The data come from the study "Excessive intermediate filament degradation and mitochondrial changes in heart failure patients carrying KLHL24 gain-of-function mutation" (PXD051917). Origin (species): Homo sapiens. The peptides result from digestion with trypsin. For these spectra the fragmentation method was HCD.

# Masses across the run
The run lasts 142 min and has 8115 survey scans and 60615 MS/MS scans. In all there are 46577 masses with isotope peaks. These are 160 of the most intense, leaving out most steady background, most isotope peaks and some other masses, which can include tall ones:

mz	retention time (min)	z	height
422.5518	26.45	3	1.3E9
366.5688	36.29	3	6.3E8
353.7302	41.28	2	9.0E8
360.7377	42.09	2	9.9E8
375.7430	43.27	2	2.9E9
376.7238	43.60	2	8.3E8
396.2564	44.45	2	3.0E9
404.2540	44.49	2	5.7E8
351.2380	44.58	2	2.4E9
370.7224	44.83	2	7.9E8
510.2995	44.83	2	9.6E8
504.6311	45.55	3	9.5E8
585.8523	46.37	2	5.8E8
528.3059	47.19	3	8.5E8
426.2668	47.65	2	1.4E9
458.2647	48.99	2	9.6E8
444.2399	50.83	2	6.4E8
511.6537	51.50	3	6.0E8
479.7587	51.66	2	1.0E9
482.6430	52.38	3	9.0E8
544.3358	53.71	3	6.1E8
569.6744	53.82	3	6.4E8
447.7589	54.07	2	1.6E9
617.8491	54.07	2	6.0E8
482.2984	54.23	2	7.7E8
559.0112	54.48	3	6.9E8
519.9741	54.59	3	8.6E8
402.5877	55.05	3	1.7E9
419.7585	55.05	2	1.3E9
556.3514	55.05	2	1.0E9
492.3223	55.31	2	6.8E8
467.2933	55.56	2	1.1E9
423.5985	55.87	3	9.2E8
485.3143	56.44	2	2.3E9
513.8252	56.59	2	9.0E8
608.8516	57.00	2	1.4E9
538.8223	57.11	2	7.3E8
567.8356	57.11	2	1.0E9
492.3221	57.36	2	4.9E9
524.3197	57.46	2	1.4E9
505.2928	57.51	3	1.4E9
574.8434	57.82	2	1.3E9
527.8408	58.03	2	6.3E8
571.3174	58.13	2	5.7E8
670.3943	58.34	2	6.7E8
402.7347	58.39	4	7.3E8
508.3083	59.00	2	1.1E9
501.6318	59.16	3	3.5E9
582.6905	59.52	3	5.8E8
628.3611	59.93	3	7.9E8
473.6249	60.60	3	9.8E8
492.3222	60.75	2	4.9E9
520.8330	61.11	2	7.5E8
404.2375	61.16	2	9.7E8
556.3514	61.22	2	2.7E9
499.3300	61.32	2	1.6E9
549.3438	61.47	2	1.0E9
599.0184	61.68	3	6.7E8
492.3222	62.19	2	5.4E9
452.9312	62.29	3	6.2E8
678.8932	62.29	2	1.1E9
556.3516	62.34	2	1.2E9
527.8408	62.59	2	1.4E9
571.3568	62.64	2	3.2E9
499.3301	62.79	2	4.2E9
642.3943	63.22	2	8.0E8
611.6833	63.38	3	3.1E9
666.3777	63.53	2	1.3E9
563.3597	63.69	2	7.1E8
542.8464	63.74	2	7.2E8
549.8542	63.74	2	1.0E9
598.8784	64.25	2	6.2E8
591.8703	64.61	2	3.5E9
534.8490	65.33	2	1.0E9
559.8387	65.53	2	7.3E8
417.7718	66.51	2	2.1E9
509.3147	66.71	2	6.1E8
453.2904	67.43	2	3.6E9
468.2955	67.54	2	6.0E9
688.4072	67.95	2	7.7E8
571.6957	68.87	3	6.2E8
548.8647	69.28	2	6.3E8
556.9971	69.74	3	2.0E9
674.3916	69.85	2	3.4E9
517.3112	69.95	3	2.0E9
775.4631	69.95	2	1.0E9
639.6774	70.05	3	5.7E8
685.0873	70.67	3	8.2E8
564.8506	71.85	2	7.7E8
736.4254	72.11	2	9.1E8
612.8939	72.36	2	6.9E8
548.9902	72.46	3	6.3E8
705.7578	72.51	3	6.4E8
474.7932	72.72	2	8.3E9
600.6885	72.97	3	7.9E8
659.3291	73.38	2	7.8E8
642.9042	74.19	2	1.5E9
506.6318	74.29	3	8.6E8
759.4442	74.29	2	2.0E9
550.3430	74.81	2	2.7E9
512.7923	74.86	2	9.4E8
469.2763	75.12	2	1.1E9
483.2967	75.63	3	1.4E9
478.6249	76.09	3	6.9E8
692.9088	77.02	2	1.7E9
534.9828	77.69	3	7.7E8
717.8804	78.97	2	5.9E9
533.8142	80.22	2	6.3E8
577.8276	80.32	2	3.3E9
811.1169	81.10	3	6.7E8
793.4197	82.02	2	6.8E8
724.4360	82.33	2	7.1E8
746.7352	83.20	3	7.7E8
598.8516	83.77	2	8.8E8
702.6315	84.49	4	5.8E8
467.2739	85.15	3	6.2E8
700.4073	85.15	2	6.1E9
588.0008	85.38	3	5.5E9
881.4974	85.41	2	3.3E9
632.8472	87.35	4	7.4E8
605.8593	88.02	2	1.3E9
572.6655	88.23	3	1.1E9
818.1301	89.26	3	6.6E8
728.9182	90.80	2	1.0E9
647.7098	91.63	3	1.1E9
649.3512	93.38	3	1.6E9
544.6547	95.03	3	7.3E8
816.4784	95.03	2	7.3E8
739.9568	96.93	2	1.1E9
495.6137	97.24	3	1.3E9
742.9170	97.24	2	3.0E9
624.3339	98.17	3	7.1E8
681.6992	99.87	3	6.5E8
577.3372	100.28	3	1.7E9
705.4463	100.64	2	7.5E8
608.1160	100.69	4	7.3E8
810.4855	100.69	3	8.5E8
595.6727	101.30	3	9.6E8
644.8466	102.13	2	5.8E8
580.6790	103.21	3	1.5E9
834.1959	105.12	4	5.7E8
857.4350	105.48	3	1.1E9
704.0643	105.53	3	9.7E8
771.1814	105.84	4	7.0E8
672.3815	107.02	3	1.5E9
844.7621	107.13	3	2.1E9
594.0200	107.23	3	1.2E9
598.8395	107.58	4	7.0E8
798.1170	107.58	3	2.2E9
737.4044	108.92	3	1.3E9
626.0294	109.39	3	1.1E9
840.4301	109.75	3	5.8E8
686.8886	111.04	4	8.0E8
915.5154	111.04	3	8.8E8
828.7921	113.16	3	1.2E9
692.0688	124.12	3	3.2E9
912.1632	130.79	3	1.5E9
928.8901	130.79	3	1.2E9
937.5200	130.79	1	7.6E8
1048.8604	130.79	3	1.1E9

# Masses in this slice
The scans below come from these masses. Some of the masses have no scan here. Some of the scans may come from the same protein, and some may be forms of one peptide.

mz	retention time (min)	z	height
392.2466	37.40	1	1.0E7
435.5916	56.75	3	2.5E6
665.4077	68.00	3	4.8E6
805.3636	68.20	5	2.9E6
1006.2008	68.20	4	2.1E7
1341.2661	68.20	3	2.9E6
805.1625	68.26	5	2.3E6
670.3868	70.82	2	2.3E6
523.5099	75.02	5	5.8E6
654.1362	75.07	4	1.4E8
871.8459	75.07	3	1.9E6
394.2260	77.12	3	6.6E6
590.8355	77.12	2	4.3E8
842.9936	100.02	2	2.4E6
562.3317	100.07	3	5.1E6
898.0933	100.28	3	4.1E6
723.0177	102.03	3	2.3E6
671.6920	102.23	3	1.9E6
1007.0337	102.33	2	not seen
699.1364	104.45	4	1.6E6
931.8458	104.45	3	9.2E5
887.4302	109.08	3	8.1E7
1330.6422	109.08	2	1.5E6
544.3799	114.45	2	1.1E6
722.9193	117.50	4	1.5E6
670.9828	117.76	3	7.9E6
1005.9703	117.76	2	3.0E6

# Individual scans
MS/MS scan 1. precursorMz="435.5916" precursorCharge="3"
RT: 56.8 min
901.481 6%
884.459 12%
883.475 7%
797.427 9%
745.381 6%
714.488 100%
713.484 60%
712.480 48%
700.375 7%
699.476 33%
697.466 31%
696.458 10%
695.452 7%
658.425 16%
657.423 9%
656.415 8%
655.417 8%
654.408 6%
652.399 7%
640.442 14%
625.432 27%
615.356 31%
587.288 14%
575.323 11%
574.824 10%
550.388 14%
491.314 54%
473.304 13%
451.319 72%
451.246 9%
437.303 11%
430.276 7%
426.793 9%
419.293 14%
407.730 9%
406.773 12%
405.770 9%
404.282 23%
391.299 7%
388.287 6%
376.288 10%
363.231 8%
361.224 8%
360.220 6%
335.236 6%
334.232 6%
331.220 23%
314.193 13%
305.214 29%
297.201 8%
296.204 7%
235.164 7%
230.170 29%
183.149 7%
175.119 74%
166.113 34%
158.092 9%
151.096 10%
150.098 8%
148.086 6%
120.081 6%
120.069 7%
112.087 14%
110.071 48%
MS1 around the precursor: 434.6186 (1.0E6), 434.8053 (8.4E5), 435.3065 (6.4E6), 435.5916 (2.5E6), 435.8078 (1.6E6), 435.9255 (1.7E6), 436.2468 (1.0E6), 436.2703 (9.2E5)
Interpretation: [+304.2071]-VSPLASDRR, probability 99%
Protein: RelA-associated inhibitor (PPP1R13L, Q8WUF5)
Peak identities: y1 at 175.119, y2 at 331.220, y2^2+ at 166.113, y7^2+ at 407.730, y8 at 901.481, y8^2+ at 451.246, b1 at 404.282, b2 at 491.314, y1-NH3 at 158.092, y2-NH3 at 314.193, y5-NH3 at 587.288, y6-NH3 at 700.375, y7-NH3 at 797.427, y8-H2O at 883.475, y8-NH3 at 884.459, b2-H2O at 473.304, a1 at 376.288, immonium R-NH3 at 112.087, whole tag at 305.214

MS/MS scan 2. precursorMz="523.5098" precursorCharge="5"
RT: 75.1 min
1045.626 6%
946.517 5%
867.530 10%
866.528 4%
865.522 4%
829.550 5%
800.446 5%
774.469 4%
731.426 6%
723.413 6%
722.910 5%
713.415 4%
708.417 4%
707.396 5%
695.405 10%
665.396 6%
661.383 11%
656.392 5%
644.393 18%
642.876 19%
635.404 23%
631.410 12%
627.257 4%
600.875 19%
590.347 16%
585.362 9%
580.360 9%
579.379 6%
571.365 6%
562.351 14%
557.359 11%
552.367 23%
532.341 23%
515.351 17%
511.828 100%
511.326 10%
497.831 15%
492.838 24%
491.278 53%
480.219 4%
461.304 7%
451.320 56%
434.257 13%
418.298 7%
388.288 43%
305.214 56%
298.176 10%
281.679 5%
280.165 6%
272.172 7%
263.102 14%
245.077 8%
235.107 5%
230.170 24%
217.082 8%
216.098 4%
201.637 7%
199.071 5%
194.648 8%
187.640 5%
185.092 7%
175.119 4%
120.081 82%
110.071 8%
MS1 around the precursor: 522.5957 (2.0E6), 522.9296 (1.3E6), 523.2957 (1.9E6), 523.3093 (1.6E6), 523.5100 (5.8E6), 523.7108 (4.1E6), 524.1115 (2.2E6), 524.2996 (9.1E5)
Interpretation: [+304.2071]-EGVK[+304.2071]FDESEK[+304.2071]TK[+304.2071], probability 99%
Protein: Endoplasmin (HSP90B1, P14625)
Peak identities: y1 at 451.320, y2 at 552.367, y3^2+ at 492.838, y4^2+ at 557.359, y5^2+ at 600.875, y6^2+ at 665.396, y7^2+ at 722.910, y10^3+ at 708.417, b1 at 434.257, b2 at 491.278, b3 at 590.347, b4^2+ at 511.828, b5^2+ at 585.362, b6^2+ at 642.876, b7^2+ at 707.396, y6-H2O^2+ at 656.392, a3 at 562.351, internal ES-H2O at 199.071, internal ES at 217.082, internal FD-CO at 235.107, internal DE at 245.077, internal FD at 263.102, internal K[+304.2071]FD at 695.405, immonium F at 120.081, whole tag at 305.214, y7^2+ iso1 at 723.413

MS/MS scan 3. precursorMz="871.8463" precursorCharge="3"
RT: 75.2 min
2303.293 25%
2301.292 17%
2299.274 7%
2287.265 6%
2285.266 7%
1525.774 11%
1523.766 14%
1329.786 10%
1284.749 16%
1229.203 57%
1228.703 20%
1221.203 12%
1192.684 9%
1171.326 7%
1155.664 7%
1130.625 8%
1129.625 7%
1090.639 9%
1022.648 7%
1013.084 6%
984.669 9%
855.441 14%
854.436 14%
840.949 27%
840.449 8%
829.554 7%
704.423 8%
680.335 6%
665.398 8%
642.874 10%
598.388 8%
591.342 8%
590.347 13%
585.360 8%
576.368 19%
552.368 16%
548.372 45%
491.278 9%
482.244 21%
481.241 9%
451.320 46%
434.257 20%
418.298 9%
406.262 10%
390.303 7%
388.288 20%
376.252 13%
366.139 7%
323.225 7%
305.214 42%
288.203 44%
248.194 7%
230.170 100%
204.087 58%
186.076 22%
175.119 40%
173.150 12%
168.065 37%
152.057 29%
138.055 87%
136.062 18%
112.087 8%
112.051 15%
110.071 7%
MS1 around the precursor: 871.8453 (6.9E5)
Same neutral mass as scan 2, at another charge and at about the same time. Shared peaks include scan 2's b1, b2, b3, b5^2+, b6^2+, y1, y2 and y6^2+.
Interpretation: [+304.2071]-EGVK[+304.2071]FDESEK[+304.2071]TK[+304.2071], probability 99%
Protein: Endoplasmin (HSP90B1, P14625)
Peak identities: y1 at 451.320, y2 at 552.368, y3 at 984.669, y6 at 1329.786, y6^2+ at 665.398, y11^2+ at 1090.639, b1 at 434.257, b2 at 491.278, b3 at 590.347, b4 at 1022.648, b5^2+ at 585.360, b6 at 1284.749, b6^2+ at 642.874, a1 at 406.262, whole tag at 305.214

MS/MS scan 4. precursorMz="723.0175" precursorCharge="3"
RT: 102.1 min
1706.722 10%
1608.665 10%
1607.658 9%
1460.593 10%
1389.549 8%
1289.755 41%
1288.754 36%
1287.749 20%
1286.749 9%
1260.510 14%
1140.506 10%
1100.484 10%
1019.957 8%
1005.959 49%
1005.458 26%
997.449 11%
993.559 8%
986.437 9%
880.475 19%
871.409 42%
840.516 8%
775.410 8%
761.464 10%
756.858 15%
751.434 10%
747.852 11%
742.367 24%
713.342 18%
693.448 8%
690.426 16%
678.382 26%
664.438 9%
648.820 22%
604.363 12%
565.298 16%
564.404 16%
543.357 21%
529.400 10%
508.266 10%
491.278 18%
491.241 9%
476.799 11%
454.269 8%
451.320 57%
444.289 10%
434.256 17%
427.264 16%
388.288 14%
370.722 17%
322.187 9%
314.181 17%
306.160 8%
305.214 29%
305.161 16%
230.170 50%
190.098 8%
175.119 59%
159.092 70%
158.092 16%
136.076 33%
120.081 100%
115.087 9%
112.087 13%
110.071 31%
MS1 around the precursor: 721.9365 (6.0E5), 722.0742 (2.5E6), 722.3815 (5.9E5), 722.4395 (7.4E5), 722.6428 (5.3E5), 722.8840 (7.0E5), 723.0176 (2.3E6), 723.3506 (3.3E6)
Interpretation: [+304.2071]-RVFAEC[+57.0215]NDESFWFR, probability 99%
Protein: OCIA domain-containing protein 1 (OCIAD1, Q9NX40)
Peak identities: y1 at 175.119, y2 at 322.187, y3 at 508.266, y5 at 742.367, y6 at 871.409, y7 at 986.437, y8 at 1100.484, y9 at 1260.510, y10 at 1389.549, y11 at 1460.593, y12 at 1607.658, y13 at 1706.722, b5^2+ at 454.269, b8^2+ at 648.820, b9^2+ at 713.342, b10^2+ at 756.858, y1-NH3 at 158.092, y2-NH3 at 305.161, y3-NH3 at 491.241, b2-NH3 at 543.357, b3-NH3 at 690.426, b4-NH3 at 761.464, b10-H2O^2+ at 747.852, immonium R-NH3 at 112.087, immonium F at 120.081, immonium W at 159.092, whole tag at 305.214, y12 iso1 at 1608.665
Apparently also in the isolation window: [+304.2071]-GEIFELK[+304.2071] (2+), giving y1 at 451.320, b2 at 491.278, y2 at 564.404, b3 at 604.363, y3 at 693.448, b4 at 751.434, y4 at 840.516, b5 at 880.475, b6 at 993.559

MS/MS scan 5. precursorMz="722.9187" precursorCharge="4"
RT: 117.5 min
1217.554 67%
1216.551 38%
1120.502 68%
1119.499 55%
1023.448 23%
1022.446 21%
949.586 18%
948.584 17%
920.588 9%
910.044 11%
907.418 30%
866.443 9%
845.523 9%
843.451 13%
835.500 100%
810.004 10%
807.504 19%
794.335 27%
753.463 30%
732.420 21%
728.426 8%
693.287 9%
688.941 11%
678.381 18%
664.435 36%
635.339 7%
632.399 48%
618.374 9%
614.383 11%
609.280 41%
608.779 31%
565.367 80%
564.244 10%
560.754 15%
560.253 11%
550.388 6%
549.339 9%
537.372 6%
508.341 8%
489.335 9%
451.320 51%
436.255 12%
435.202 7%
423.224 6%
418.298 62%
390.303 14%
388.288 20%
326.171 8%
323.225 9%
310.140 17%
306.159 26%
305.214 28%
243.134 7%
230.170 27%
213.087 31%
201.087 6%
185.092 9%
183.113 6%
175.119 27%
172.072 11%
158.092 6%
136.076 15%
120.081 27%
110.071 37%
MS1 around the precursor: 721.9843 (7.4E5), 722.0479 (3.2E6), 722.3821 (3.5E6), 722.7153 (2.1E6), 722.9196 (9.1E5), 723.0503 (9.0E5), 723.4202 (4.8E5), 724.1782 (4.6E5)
Interpretation: [+304.2071]-IAENVK[+304.2071]LELAEVQDNYK[+304.2071], probability 99%
Protein: Tax1-binding protein 1 (TAX1BP1, Q86VP1)
Peak identities: y1 at 451.320, y2 at 614.383, y3 at 728.426, y4 at 843.451, b1 at 418.298, b2 at 489.335, b3 at 618.374, b4 at 732.420, b6^2+ at 632.399, b7^2+ at 688.941, b8^2+ at 753.463, b9^2+ at 810.004, b10^2+ at 845.523, b11^2+ at 910.044, a1 at 390.303, immonium Y at 136.076, whole tag at 305.214
Apparently also in the isolation window: [+304.2071]-LFVGNLPPDITEEEMR (3+), giving y1 at 175.119, y2 at 306.159, y3 at 435.202, y4 at 564.244, b2 at 565.367, b3 at 664.435, y5 at 693.287, y6 at 794.335, b5 at 835.500, y7 at 907.418, b6 at 948.584, y8 at 1022.446, y9 at 1119.499, y10 at 1216.551

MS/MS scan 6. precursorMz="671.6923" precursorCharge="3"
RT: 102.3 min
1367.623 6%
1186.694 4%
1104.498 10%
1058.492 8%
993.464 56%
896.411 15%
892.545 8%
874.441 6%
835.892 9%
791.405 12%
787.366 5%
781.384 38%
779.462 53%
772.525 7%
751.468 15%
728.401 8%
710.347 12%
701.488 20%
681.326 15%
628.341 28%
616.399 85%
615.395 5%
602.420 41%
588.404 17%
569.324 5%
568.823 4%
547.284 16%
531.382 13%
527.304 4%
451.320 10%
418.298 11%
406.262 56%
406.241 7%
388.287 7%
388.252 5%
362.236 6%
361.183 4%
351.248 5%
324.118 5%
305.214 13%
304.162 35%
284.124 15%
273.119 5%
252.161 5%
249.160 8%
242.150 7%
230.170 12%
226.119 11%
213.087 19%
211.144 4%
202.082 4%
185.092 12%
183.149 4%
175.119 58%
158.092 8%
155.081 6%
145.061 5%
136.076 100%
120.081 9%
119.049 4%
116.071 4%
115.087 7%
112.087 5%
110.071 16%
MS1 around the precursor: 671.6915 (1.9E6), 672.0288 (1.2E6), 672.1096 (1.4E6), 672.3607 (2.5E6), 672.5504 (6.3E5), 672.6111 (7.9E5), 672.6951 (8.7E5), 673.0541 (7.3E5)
Interpretation: [+304.2071]-TPLYLQPDAYGSLDR, probability 99%
Protein: RelA-associated inhibitor (PPP1R13L, Q8WUF5)
Peak identities: y1 at 175.119, y5 at 547.284, y6 at 710.347, y7 at 781.384, y8 at 896.411, y9 at 993.464, b1 at 406.262, b3 at 616.399, b4 at 779.462, b5 at 892.545, y1-NH3 at 158.092, y2-NH3 at 273.119, y10-NH3 at 1104.498, a3 at 588.404, a4 at 751.468, internal GS at 145.061, internal PL-CO at 183.149, internal PD-CO at 185.092, internal PL at 211.144, internal PD at 213.087, internal QP at 226.119, internal LQ at 242.150, internal PDA at 284.124, immonium R-NH3 at 112.087, immonium Y at 136.076, whole tag at 305.214

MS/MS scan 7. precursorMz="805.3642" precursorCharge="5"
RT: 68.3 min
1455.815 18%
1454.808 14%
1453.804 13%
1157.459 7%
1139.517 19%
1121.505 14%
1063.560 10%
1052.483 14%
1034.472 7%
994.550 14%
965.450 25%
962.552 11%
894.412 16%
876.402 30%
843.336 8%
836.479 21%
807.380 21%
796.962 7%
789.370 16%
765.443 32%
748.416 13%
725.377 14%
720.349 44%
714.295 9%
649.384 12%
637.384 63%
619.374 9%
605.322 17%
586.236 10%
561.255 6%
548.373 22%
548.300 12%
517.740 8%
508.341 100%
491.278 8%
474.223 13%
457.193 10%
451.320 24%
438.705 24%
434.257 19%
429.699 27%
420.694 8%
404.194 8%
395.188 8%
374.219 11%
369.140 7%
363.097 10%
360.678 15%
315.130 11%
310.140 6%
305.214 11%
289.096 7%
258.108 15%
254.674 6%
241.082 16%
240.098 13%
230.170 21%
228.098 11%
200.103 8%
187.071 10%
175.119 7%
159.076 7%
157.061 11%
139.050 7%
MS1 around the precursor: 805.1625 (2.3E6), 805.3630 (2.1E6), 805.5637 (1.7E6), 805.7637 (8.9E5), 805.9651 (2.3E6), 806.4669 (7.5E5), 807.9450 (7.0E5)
Interpretation: [+304.2071]-EGGGDSSASSPTEEEQEQGEIGAC[+57.0215]SDEGTAQEGK[+304.2071] isolated at M+1, probability 90%
Protein: MARCKS-related protein (MARCKSL1, P49006)
Peak identities: y1 at 451.320, y2 at 508.341, y2^2+ at 254.674, y3 at 637.384, y4 at 765.443, y5 at 836.479, y7 at 994.550, b1 at 434.257, b2 at 491.278, b3 at 548.300, b4 at 605.322, b5 at 720.349, b6 at 807.380, b7 at 894.412, b8 at 965.450, b9 at 1052.483, b10 at 1139.517, y3-H2O at 619.374, y4-NH3 at 748.416, y4-H2O^2+ at 374.219, b6-H2O at 789.370, b7-H2O at 876.402, b9-H2O at 1034.472, b10-H2O at 1121.505, internal SA at 159.076, internal GE at 187.071, internal AQ at 200.103, internal EQ-H2O at 240.098, internal EQ at 258.108, internal GAC[+57.0215] at 289.096, internal EQG at 315.130, internal C[+57.0215]SD at 363.097, internal PTEE at 457.193, internal PTEEE at 586.236, internal PTEEEQ at 714.295, whole tag at 305.214

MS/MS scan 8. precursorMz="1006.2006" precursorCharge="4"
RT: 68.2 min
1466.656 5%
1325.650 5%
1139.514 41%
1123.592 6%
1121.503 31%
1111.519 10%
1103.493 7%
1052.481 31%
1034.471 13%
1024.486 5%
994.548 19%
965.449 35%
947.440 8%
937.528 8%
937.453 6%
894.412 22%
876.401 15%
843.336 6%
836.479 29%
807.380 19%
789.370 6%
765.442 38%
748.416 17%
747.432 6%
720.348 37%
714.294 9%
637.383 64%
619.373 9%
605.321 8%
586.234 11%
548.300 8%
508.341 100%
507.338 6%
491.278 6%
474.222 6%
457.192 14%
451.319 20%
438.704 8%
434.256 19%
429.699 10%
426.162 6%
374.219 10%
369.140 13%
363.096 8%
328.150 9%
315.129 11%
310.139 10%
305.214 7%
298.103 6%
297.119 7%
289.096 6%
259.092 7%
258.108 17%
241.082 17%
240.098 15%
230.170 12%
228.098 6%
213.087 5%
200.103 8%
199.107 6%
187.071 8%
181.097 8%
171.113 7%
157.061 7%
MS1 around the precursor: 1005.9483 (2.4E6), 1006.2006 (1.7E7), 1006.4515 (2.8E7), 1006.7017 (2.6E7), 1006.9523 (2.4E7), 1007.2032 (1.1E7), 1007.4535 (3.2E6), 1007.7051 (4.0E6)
Interpretation: [+304.2071]-EGGGDSSASSPTEEEQEQGEIGAC[+57.0215]SDEGTAQEGK[+304.2071], probability 99%
Protein: MARCKS-related protein (MARCKSL1, P49006)
Peak identities: y1 at 451.319, y2 at 508.341, y3 at 637.383, y4 at 765.442, y5 at 836.479, y6 at 937.528, y7 at 994.548, y8 at 1123.592, y10 at 1325.650, b1 at 434.256, b2 at 491.278, b3 at 548.300, b4 at 605.321, b5 at 720.348, b6 at 807.380, b7 at 894.412, b8 at 965.449, b9 at 1052.481, b10 at 1139.514, b13 at 1466.656, y3-H2O at 619.373, y4-H2O at 747.432, y4-NH3 at 748.416, y4-H2O^2+ at 374.219, b6-H2O at 789.370, b7-H2O at 876.401, b8-H2O at 947.440, b9-H2O at 1034.471, b10-H2O at 1121.503, a8 at 937.453, a9 at 1024.486, a10 at 1111.519, internal IG at 171.113, internal PT-H2O at 181.097, internal GE at 187.071, internal PT at 199.107, internal AQ at 200.103, internal EQ-H2O at 240.098, internal EE-H2O at 241.082, internal EQ at 258.108, internal EE at 259.092, internal GAC[+57.0215] at 289.096, internal EQG-H2O at 297.119, internal PTE-H2O at 310.139, internal EQG at 315.129, internal PTE at 328.150, internal C[+57.0215]SD at 363.096, internal PTEE at 457.192, internal PTEEE at 586.234, internal PTEEEQ at 714.294, whole tag at 305.214

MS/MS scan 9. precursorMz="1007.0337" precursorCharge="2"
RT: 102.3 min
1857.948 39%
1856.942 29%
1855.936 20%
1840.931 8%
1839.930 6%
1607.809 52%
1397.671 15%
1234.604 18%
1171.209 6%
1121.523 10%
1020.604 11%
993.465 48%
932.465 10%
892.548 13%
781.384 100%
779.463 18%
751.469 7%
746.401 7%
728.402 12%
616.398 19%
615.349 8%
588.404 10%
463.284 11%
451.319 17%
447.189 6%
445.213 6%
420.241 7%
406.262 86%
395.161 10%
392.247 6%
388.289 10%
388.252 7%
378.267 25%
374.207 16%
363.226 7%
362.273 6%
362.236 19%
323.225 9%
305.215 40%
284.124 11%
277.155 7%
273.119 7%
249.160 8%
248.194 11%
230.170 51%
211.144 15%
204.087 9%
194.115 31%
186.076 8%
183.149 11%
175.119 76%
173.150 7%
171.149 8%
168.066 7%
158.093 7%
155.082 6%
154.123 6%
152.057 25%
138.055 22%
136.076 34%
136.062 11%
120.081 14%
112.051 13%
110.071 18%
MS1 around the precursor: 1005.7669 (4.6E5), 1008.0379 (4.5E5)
Same neutral mass as scan 6, in a different charge state and at about the same time. The peaks in common include scan 6's b1, b3, b4, b5, y1, y7 and y9.
Interpretation: [+304.2071]-TPLYLQPDAYGSLDR, probability 99%
Protein: RelA-associated inhibitor (PPP1R13L, Q8WUF5)
Peak identities: y1 at 175.119, y7 at 781.384, y9 at 993.465, y10 at 1121.523, y11 at 1234.604, y12 at 1397.671, y14 at 1607.809, b1 at 406.262, b3 at 616.398, b4 at 779.463, b5 at 892.548, b6 at 1020.604, y1-NH3 at 158.093, y2-NH3 at 273.119, a1 at 378.267, a3 at 588.404, a4 at 751.469, internal PL-CO at 183.149, internal PL at 211.144, internal LY-CO at 249.160, internal LY at 277.155, internal PDA at 284.124, internal PLY at 374.207, internal PDAY at 447.189, internal PLYLQ at 615.349, immonium Y at 136.076, whole tag at 305.215

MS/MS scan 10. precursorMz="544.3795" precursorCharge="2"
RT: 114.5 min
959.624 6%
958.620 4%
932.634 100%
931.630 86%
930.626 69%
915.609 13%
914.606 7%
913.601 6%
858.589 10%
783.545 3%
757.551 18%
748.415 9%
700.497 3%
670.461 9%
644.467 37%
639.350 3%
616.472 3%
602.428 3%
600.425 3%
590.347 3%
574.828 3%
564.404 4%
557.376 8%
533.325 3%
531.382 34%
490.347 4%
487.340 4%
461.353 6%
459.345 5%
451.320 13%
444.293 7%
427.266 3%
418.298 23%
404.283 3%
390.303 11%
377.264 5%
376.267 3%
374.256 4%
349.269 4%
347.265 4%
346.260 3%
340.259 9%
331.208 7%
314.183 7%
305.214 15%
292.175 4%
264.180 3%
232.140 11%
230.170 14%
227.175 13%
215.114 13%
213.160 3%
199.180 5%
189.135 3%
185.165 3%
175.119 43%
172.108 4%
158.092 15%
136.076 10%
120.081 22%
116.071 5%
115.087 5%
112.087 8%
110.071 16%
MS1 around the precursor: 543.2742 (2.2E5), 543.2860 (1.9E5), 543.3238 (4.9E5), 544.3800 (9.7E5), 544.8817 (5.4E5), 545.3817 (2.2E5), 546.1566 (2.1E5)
Interpretation: [+304.2071]-LLILVGR, probability 99%
Protein: C->U-editing enzyme APOBEC-2 (APOBEC2, Q9Y235)
Peak identities: y1 at 175.119, y2 at 232.140, y3 at 331.208, y4 at 444.293, y5 at 557.376, y6 at 670.461, b1 at 418.298, b2 at 531.382, b3 at 644.467, b4 at 757.551, y1-NH3 at 158.092, y2-NH3 at 215.114, y3-NH3 at 314.183, y4-NH3 at 427.266, a1 at 390.303, a3 at 616.472, internal LIL at 340.259, immonium R-NH3 at 112.087, whole tag at 305.214

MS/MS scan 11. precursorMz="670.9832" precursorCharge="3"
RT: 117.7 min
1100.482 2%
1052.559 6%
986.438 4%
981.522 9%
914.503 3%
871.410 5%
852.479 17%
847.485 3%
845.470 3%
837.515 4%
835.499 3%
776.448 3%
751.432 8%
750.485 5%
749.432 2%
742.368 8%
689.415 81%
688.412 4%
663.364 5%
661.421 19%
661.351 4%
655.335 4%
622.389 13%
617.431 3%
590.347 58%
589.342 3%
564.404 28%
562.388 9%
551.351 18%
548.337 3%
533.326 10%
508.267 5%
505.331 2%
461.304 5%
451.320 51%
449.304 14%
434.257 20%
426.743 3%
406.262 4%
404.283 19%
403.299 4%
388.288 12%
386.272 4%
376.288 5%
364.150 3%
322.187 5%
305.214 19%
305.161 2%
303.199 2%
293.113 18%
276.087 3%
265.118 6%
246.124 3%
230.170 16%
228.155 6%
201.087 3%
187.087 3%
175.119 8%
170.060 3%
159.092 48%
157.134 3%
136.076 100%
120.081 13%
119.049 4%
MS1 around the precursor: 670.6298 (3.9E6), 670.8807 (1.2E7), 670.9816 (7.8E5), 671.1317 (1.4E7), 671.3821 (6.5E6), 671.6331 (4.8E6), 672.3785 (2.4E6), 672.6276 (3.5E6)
Relative to scan 4, this peptide measures about 156.10 Da lighter. Shared peaks include that scan's y1, y2, y3, y5, y6, y7 and y8.
Interpretation: [+304.2071]-VFAEC[+57.0215]NDESFWFR, probability 99%
Protein: OCIA domain-containing protein 1 (OCIAD1, Q9NX40)
Peak identities: y1 at 175.119, y2 at 322.187, y3 at 508.267, y4 at 655.335, y5 at 742.368, y6 at 871.410, y7 at 986.438, y8 at 1100.482, b1 at 404.283, b2 at 551.351, b3 at 622.389, b4 at 751.432, y2-NH3 at 305.161, y3-NH3^2+ at 246.124, a1 at 376.288, internal ESF at 364.150, immonium F at 120.081, immonium W at 159.092, whole tag at 305.214

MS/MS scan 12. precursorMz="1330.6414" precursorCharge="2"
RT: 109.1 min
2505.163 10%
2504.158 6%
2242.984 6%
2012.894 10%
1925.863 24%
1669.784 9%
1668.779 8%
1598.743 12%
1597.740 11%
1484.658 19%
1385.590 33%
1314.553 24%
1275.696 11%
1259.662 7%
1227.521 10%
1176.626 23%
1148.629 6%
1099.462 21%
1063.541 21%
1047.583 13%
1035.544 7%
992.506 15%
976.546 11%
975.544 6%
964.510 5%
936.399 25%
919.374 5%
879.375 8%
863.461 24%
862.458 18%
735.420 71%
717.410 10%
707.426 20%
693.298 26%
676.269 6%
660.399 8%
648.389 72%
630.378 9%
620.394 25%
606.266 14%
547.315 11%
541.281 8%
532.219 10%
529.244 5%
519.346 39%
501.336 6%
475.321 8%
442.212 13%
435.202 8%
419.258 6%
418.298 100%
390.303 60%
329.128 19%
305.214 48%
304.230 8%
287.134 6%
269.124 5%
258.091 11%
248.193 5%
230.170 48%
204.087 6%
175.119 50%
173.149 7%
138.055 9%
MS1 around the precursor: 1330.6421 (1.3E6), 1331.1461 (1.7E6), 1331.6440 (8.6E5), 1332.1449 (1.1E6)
Interpretation: [+304.2071]-LTESPC[+57.0215]ALVASQYGWSGNMER, probability 99%
Protein: Endoplasmin (HSP90B1, P14625)
Peak identities: y1 at 175.119, y3 at 435.202, y5 at 606.266, y6 at 693.298, y7 at 879.375, y8 at 936.399, y9 at 1099.462, y10 at 1227.521, y11 at 1314.553, y12 at 1385.590, y13 at 1484.658, y14 at 1597.740, y15 at 1668.779, y17 at 1925.863, y18 at 2012.894, y20 at 2242.984, b1 at 418.298, b2 at 519.346, b3 at 648.389, b4 at 735.420, b6 at 992.506, b7 at 1063.541, b8 at 1176.626, b9 at 1275.696, y2-NH3 at 287.134, y4-NH3 at 532.219, y6-NH3 at 676.269, y8-NH3 at 919.374, b2-H2O at 501.336, b3-H2O at 630.378, b4-H2O at 717.410, a1 at 390.303, a3 at 620.394, a4 at 707.426, a6 at 964.510, a7 at 1035.544, a8 at 1148.629, internal PC[+57.0215] at 258.091, internal PC[+57.0215]A at 329.128, internal PC[+57.0215]AL at 442.212, internal PC[+57.0215]ALV at 541.281, whole tag at 305.214, y14 iso1 at 1598.743, y15 iso1 at 1669.784

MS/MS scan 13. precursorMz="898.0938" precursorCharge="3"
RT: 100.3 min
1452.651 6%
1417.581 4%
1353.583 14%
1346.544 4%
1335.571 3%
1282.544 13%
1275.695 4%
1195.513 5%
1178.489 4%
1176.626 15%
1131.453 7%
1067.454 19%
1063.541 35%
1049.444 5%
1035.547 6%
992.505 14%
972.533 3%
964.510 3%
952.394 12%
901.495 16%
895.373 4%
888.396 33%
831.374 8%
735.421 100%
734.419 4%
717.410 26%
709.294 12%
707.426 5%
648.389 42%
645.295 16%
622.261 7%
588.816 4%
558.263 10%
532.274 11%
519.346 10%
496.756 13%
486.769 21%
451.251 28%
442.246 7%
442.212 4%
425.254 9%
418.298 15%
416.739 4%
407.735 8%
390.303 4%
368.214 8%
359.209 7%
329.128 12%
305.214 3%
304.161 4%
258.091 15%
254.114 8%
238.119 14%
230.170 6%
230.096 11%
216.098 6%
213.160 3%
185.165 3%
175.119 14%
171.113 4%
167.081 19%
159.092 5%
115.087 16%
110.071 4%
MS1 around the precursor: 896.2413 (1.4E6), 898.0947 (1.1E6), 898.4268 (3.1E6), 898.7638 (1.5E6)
Interpretation: no reliable match

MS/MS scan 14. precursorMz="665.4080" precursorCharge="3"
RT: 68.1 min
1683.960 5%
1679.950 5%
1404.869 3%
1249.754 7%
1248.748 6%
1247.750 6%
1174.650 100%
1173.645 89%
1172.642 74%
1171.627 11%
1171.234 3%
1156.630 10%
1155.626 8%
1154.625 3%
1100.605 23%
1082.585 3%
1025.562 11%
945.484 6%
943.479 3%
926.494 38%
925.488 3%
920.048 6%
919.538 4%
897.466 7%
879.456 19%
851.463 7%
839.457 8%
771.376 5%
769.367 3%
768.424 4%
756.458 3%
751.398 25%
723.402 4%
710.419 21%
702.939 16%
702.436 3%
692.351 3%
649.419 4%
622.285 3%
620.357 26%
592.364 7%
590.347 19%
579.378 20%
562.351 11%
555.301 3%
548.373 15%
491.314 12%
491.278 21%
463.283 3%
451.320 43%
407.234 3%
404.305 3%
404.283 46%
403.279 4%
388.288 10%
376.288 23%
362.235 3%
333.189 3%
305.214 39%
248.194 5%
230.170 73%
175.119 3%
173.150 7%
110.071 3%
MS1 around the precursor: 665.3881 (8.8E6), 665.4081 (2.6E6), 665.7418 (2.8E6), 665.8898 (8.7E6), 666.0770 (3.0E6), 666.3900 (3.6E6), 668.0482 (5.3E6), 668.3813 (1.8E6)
Interpretation: [+304.2071]-GEVPPK[+304.2071]ETPK[+304.2071], probability 90%
Protein: MARCKS-related protein (MARCKSL1, P49006)
Peak identities: y1 at 451.320, y2 at 548.373, y3 at 649.419, y7 at 1404.869, y7^2+ at 702.939, b1 at 362.235, b2 at 491.278, b3 at 590.347, a2 at 463.283, a3 at 562.351, whole tag at 305.214

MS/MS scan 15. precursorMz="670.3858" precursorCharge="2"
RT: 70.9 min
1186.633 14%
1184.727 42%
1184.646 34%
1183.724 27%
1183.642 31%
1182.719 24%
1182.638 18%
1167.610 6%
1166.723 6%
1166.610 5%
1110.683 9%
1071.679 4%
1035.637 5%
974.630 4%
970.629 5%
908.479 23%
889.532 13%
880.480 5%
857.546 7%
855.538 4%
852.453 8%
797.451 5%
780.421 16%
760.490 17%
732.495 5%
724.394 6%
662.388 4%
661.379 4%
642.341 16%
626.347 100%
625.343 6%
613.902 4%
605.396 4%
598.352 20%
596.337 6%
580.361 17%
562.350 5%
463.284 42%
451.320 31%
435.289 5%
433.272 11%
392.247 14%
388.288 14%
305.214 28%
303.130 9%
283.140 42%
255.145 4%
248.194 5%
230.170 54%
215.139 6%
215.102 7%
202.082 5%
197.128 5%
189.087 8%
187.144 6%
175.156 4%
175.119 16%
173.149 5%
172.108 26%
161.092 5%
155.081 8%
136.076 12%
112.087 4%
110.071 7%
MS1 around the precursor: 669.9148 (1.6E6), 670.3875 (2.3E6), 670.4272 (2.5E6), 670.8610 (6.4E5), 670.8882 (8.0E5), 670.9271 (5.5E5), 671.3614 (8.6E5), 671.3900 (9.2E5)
Interpretation: [+304.2071]-QYQQIISR, probability 90%
Protein: RelA-associated inhibitor (PPP1R13L, Q8WUF5)
Peak identities: y1 at 175.119, b1 at 433.272, b2 at 596.337, b3 at 724.394, b4 at 852.453, p-H2O^2+ at 661.379, immonium R-NH3 at 112.087, immonium Y at 136.076, whole tag at 305.214

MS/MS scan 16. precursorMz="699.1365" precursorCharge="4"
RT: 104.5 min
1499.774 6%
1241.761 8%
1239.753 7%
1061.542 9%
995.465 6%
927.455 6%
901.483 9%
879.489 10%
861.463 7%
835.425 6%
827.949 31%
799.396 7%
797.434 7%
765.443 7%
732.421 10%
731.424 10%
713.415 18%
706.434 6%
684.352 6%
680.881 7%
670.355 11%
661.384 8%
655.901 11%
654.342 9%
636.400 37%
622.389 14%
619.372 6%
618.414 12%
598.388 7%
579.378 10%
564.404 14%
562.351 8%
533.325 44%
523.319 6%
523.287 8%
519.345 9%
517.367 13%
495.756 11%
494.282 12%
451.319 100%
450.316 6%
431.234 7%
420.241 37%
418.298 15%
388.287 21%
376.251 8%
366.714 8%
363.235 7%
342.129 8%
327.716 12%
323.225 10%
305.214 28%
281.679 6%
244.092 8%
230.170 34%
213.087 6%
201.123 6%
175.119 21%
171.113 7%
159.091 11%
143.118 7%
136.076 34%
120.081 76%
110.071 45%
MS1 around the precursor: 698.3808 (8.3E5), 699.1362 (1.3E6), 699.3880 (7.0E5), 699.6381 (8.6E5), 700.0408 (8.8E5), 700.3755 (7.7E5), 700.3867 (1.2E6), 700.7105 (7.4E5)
Interpretation: [+304.2071]-DLPTFK[+304.2071]DNDFLNEGQK[+304.2071], probability 99%
Protein: Phosphatidylinositol 5-phosphate 4-kinase type-2 beta (PIP4K2B, P78356)
Peak identities: y1 at 451.319, y2 at 579.378, y3 at 636.400, y4 at 765.443, y5 at 879.489, b1 at 420.241, b2 at 533.325, b4 at 731.424, b6^2+ at 655.901, b7^2+ at 713.415, b9^2+ at 827.949, b10^2+ at 901.483, y2-NH3 at 562.351, y2-NH3^2+ at 281.679, y3-NH3 at 619.372, internal NE at 244.092, immonium F at 120.081, whole tag at 305.214

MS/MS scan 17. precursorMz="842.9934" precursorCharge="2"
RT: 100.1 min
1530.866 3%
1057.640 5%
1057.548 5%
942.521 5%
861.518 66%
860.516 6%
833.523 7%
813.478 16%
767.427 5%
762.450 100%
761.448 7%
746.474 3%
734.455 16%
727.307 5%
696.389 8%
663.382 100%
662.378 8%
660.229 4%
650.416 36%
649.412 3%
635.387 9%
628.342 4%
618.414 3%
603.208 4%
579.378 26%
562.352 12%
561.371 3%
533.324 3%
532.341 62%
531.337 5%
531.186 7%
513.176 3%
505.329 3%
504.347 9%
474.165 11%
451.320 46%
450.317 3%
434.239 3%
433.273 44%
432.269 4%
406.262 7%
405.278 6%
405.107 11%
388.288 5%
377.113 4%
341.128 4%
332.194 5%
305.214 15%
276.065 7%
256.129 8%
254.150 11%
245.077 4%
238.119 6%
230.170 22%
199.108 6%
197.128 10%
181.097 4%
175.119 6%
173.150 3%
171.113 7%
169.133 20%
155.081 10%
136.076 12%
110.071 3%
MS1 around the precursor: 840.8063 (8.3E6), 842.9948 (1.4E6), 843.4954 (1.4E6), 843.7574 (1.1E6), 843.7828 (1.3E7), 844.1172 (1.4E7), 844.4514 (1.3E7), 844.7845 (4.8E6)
Interpretation: [+304.2071]-TVLQMDELK[+304.2071], probability 65%; else something else, probability 35%
Protein: Exosome RNA helicase MTR4 (MTREX, P42285), if the peptide is right
Peak identities: y1 at 451.320, b1 at 406.262, b2 at 505.329, b3 at 618.414, b4 at 746.474, whole tag at 305.214

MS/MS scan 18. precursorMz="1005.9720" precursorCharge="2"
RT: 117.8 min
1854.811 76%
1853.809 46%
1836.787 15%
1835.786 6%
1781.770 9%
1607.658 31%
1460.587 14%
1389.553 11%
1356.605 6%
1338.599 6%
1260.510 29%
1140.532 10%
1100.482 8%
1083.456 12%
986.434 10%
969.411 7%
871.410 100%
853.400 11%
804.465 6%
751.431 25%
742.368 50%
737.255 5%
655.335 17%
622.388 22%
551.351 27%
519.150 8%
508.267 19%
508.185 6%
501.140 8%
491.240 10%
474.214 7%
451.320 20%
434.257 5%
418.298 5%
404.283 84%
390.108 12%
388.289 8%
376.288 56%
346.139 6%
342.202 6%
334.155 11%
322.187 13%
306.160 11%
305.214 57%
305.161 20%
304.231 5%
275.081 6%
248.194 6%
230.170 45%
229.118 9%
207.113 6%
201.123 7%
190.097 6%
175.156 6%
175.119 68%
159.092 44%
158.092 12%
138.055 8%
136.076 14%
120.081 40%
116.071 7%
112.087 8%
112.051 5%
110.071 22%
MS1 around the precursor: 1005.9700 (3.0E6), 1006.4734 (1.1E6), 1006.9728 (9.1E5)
Same neutral mass as scan 11, at another charge and at about the same time. The peaks in common include that scan's y1, y2, y3, y4, y5, y6, y7 and y8.
Interpretation: [+304.2071]-VFAEC[+57.0215]NDESFWFR, probability 99%
Protein: OCIA domain-containing protein 1 (OCIAD1, Q9NX40)
Peak identities: y1 at 175.119, y2 at 322.187, y3 at 508.267, y4 at 655.335, y5 at 742.368, y6 at 871.410, y7 at 986.434, y8 at 1100.482, y9 at 1260.510, y10 at 1389.553, y11 at 1460.587, y12 at 1607.658, b1 at 404.283, b2 at 551.351, b3 at 622.388, b4 at 751.431, b7 at 1140.532, b9 at 1356.605, y1-NH3 at 158.092, y2-NH3 at 305.161, y3-NH3 at 491.240, y6-H2O at 853.400, y7-NH3 at 969.411, y8-NH3 at 1083.456, b9-H2O at 1338.599, a1 at 376.288, internal C[+57.0215]N at 275.081, internal FW-CO at 306.160, internal FW at 334.155, internal C[+57.0215]ND at 390.108, internal FAEC[+57.0215] at 508.185, internal EC[+57.0215]ND at 519.150, immonium R-NH3 at 112.087, immonium F at 120.081, immonium W at 159.092, whole tag at 305.214

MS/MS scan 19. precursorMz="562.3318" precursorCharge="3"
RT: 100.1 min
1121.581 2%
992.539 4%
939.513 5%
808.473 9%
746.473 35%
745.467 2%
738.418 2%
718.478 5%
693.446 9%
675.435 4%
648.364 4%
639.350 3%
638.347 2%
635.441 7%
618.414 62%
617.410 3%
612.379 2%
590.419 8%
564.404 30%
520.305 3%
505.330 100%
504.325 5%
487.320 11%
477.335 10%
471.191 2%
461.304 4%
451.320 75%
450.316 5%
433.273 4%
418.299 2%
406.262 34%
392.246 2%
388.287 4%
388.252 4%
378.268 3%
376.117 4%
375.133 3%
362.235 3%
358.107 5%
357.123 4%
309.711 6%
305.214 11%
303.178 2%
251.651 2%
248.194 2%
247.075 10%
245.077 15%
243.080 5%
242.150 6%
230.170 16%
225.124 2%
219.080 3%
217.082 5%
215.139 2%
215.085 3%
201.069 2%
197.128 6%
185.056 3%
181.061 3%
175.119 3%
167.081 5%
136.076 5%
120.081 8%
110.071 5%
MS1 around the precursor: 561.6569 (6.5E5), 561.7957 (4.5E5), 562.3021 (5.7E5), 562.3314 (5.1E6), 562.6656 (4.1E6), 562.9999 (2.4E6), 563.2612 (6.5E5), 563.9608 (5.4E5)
Interpretation: [+304.2071]-TVLQMDELK[+304.2071], probability 99%
Protein: Exosome RNA helicase MTR4 (MTREX, P42285)
Peak identities: y1 at 451.320, y2 at 564.404, y3 at 693.446, y4 at 808.473, y5 at 939.513, b1 at 406.262, b2 at 505.330, b3 at 618.414, b4 at 746.473, b6 at 992.539, b7 at 1121.581, y3-H2O at 675.435, b2-H2O at 487.320, a1 at 378.268, a2 at 477.335, a3 at 590.419, a4 at 718.478, internal DE-CO at 217.082, internal MD-CO at 219.080, internal LQ at 242.150, internal DE at 245.077, internal MD at 247.075, internal MDE-H2O at 358.107, internal QMD at 375.133, internal MDE at 376.117, whole tag at 305.214

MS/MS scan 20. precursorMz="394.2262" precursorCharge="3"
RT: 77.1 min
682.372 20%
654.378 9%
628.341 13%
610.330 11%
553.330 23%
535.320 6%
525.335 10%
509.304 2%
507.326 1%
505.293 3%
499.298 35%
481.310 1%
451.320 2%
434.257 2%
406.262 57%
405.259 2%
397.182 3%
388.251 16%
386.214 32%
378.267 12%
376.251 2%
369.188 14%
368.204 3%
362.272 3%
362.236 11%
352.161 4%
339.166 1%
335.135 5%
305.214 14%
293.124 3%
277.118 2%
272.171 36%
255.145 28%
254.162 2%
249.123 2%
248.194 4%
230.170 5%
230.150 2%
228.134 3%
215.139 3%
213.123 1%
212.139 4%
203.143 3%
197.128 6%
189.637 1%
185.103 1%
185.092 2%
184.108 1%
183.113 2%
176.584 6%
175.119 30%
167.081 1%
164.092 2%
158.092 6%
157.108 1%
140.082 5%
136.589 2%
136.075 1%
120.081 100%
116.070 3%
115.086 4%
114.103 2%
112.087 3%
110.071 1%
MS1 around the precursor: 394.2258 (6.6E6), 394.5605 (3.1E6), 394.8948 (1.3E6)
Interpretation: [+304.2071]-TFEINPR, probability 99%
Protein: Endoplasmin (HSP90B1, P14625) (or a close relative)
Peak identities: y1 at 175.119, y2 at 272.171, y2^2+ at 136.589, y3 at 386.214, y4 at 499.298, y5 at 628.341, b1 at 406.262, b2 at 553.330, b3 at 682.372, y1-H2O at 157.108, y1-NH3 at 158.092, y2-H2O at 254.162, y2-NH3 at 255.145, y3-H2O at 368.204, y3-NH3 at 369.188, y5-H2O at 610.330, b2-H2O at 535.320, a1 at 378.267, a2 at 525.335, a3 at 654.378, internal IN at 228.134, internal FE-CO at 249.123, internal FE at 277.118, immonium R-NH3 at 112.087, immonium F at 120.081, whole tag at 305.214

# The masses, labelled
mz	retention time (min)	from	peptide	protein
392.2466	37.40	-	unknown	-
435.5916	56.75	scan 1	[+304.2071]-VSPLASDRR	PPP1R13L
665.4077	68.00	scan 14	[+304.2071]-GEVPPK[+304.2071]ETPK[+304.2071]	MARCKSL1
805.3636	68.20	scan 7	[+304.2071]-EGGGDSSASSPTEEEQEQGEIGAC[+57.0215]SDEGTAQEGK[+304.2071] isolated at M+1	MARCKSL1
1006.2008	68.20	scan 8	[+304.2071]-EGGGDSSASSPTEEEQEQGEIGAC[+57.0215]SDEGTAQEGK[+304.2071]	MARCKSL1
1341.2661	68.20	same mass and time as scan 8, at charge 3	[+304.2071]-EGGGDSSASSPTEEEQEQGEIGAC[+57.0215]SDEGTAQEGK[+304.2071]	MARCKSL1
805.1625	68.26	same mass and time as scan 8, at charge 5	[+304.2071]-EGGGDSSASSPTEEEQEQGEIGAC[+57.0215]SDEGTAQEGK[+304.2071]	MARCKSL1
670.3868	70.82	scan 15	[+304.2071]-QYQQIISR	PPP1R13L
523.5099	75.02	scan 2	[+304.2071]-EGVK[+304.2071]FDESEK[+304.2071]TK[+304.2071]	HSP90B1
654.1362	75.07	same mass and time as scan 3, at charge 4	[+304.2071]-EGVK[+304.2071]FDESEK[+304.2071]TK[+304.2071]	HSP90B1
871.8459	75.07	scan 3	[+304.2071]-EGVK[+304.2071]FDESEK[+304.2071]TK[+304.2071]	HSP90B1
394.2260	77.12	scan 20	[+304.2071]-TFEINPR	HSP90B1 (or a close relative)
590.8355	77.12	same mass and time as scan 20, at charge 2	[+304.2071]-TFEINPR	HSP90B1 (or a close relative)
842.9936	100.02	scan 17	[+304.2071]-TVLQMDELK[+304.2071] (uncertain)	MTREX, if the peptide is right
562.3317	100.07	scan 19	[+304.2071]-TVLQMDELK[+304.2071]	MTREX
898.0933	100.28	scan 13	unknown	-
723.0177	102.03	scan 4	[+304.2071]-RVFAEC[+57.0215]NDESFWFR	OCIAD1
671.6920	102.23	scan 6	[+304.2071]-TPLYLQPDAYGSLDR	PPP1R13L
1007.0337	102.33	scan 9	[+304.2071]-TPLYLQPDAYGSLDR	PPP1R13L
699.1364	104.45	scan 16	[+304.2071]-DLPTFK[+304.2071]DNDFLNEGQK[+304.2071]	PIP4K2B
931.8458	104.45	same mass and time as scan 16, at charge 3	[+304.2071]-DLPTFK[+304.2071]DNDFLNEGQK[+304.2071]	PIP4K2B
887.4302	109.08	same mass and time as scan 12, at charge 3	[+304.2071]-LTESPC[+57.0215]ALVASQYGWSGNMER	HSP90B1
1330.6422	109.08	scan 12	[+304.2071]-LTESPC[+57.0215]ALVASQYGWSGNMER	HSP90B1
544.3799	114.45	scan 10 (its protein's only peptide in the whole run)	[+304.2071]-LLILVGR	APOBEC2 (rests on one peptide)
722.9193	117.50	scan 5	[+304.2071]-IAENVK[+304.2071]LELAEVQDNYK[+304.2071]	TAX1BP1
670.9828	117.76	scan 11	[+304.2071]-VFAEC[+57.0215]NDESFWFR	OCIAD1
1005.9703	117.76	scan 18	[+304.2071]-VFAEC[+57.0215]NDESFWFR	OCIAD1

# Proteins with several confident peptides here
- Scans 1, 6, 9 and 15: 3 peptides of RelA-associated inhibitor (PPP1R13L, Q8WUF5). These scans cover residues 123-137, 315-323 and 542-549 of its 828 residues.
- Scans 2, 3, 12 and 20: 3 peptides of Endoplasmin (HSP90B1, P14625). These scans cover residues 594-605, 640-660 and 684-690 of its 803 residues. 1 of the peptides could also come from a close relative.
- Scans 4, 11 and 18: 2 peptides of OCIA domain-containing protein 1 (OCIAD1, Q9NX40). These scans cover residues 33-46 of its 245 residues.
- Scans 7, 8 and 14: 2 peptides of MARCKS-related protein (MARCKSL1, P49006). These scans cover residues 78-87 and 111-144 of its 195 residues.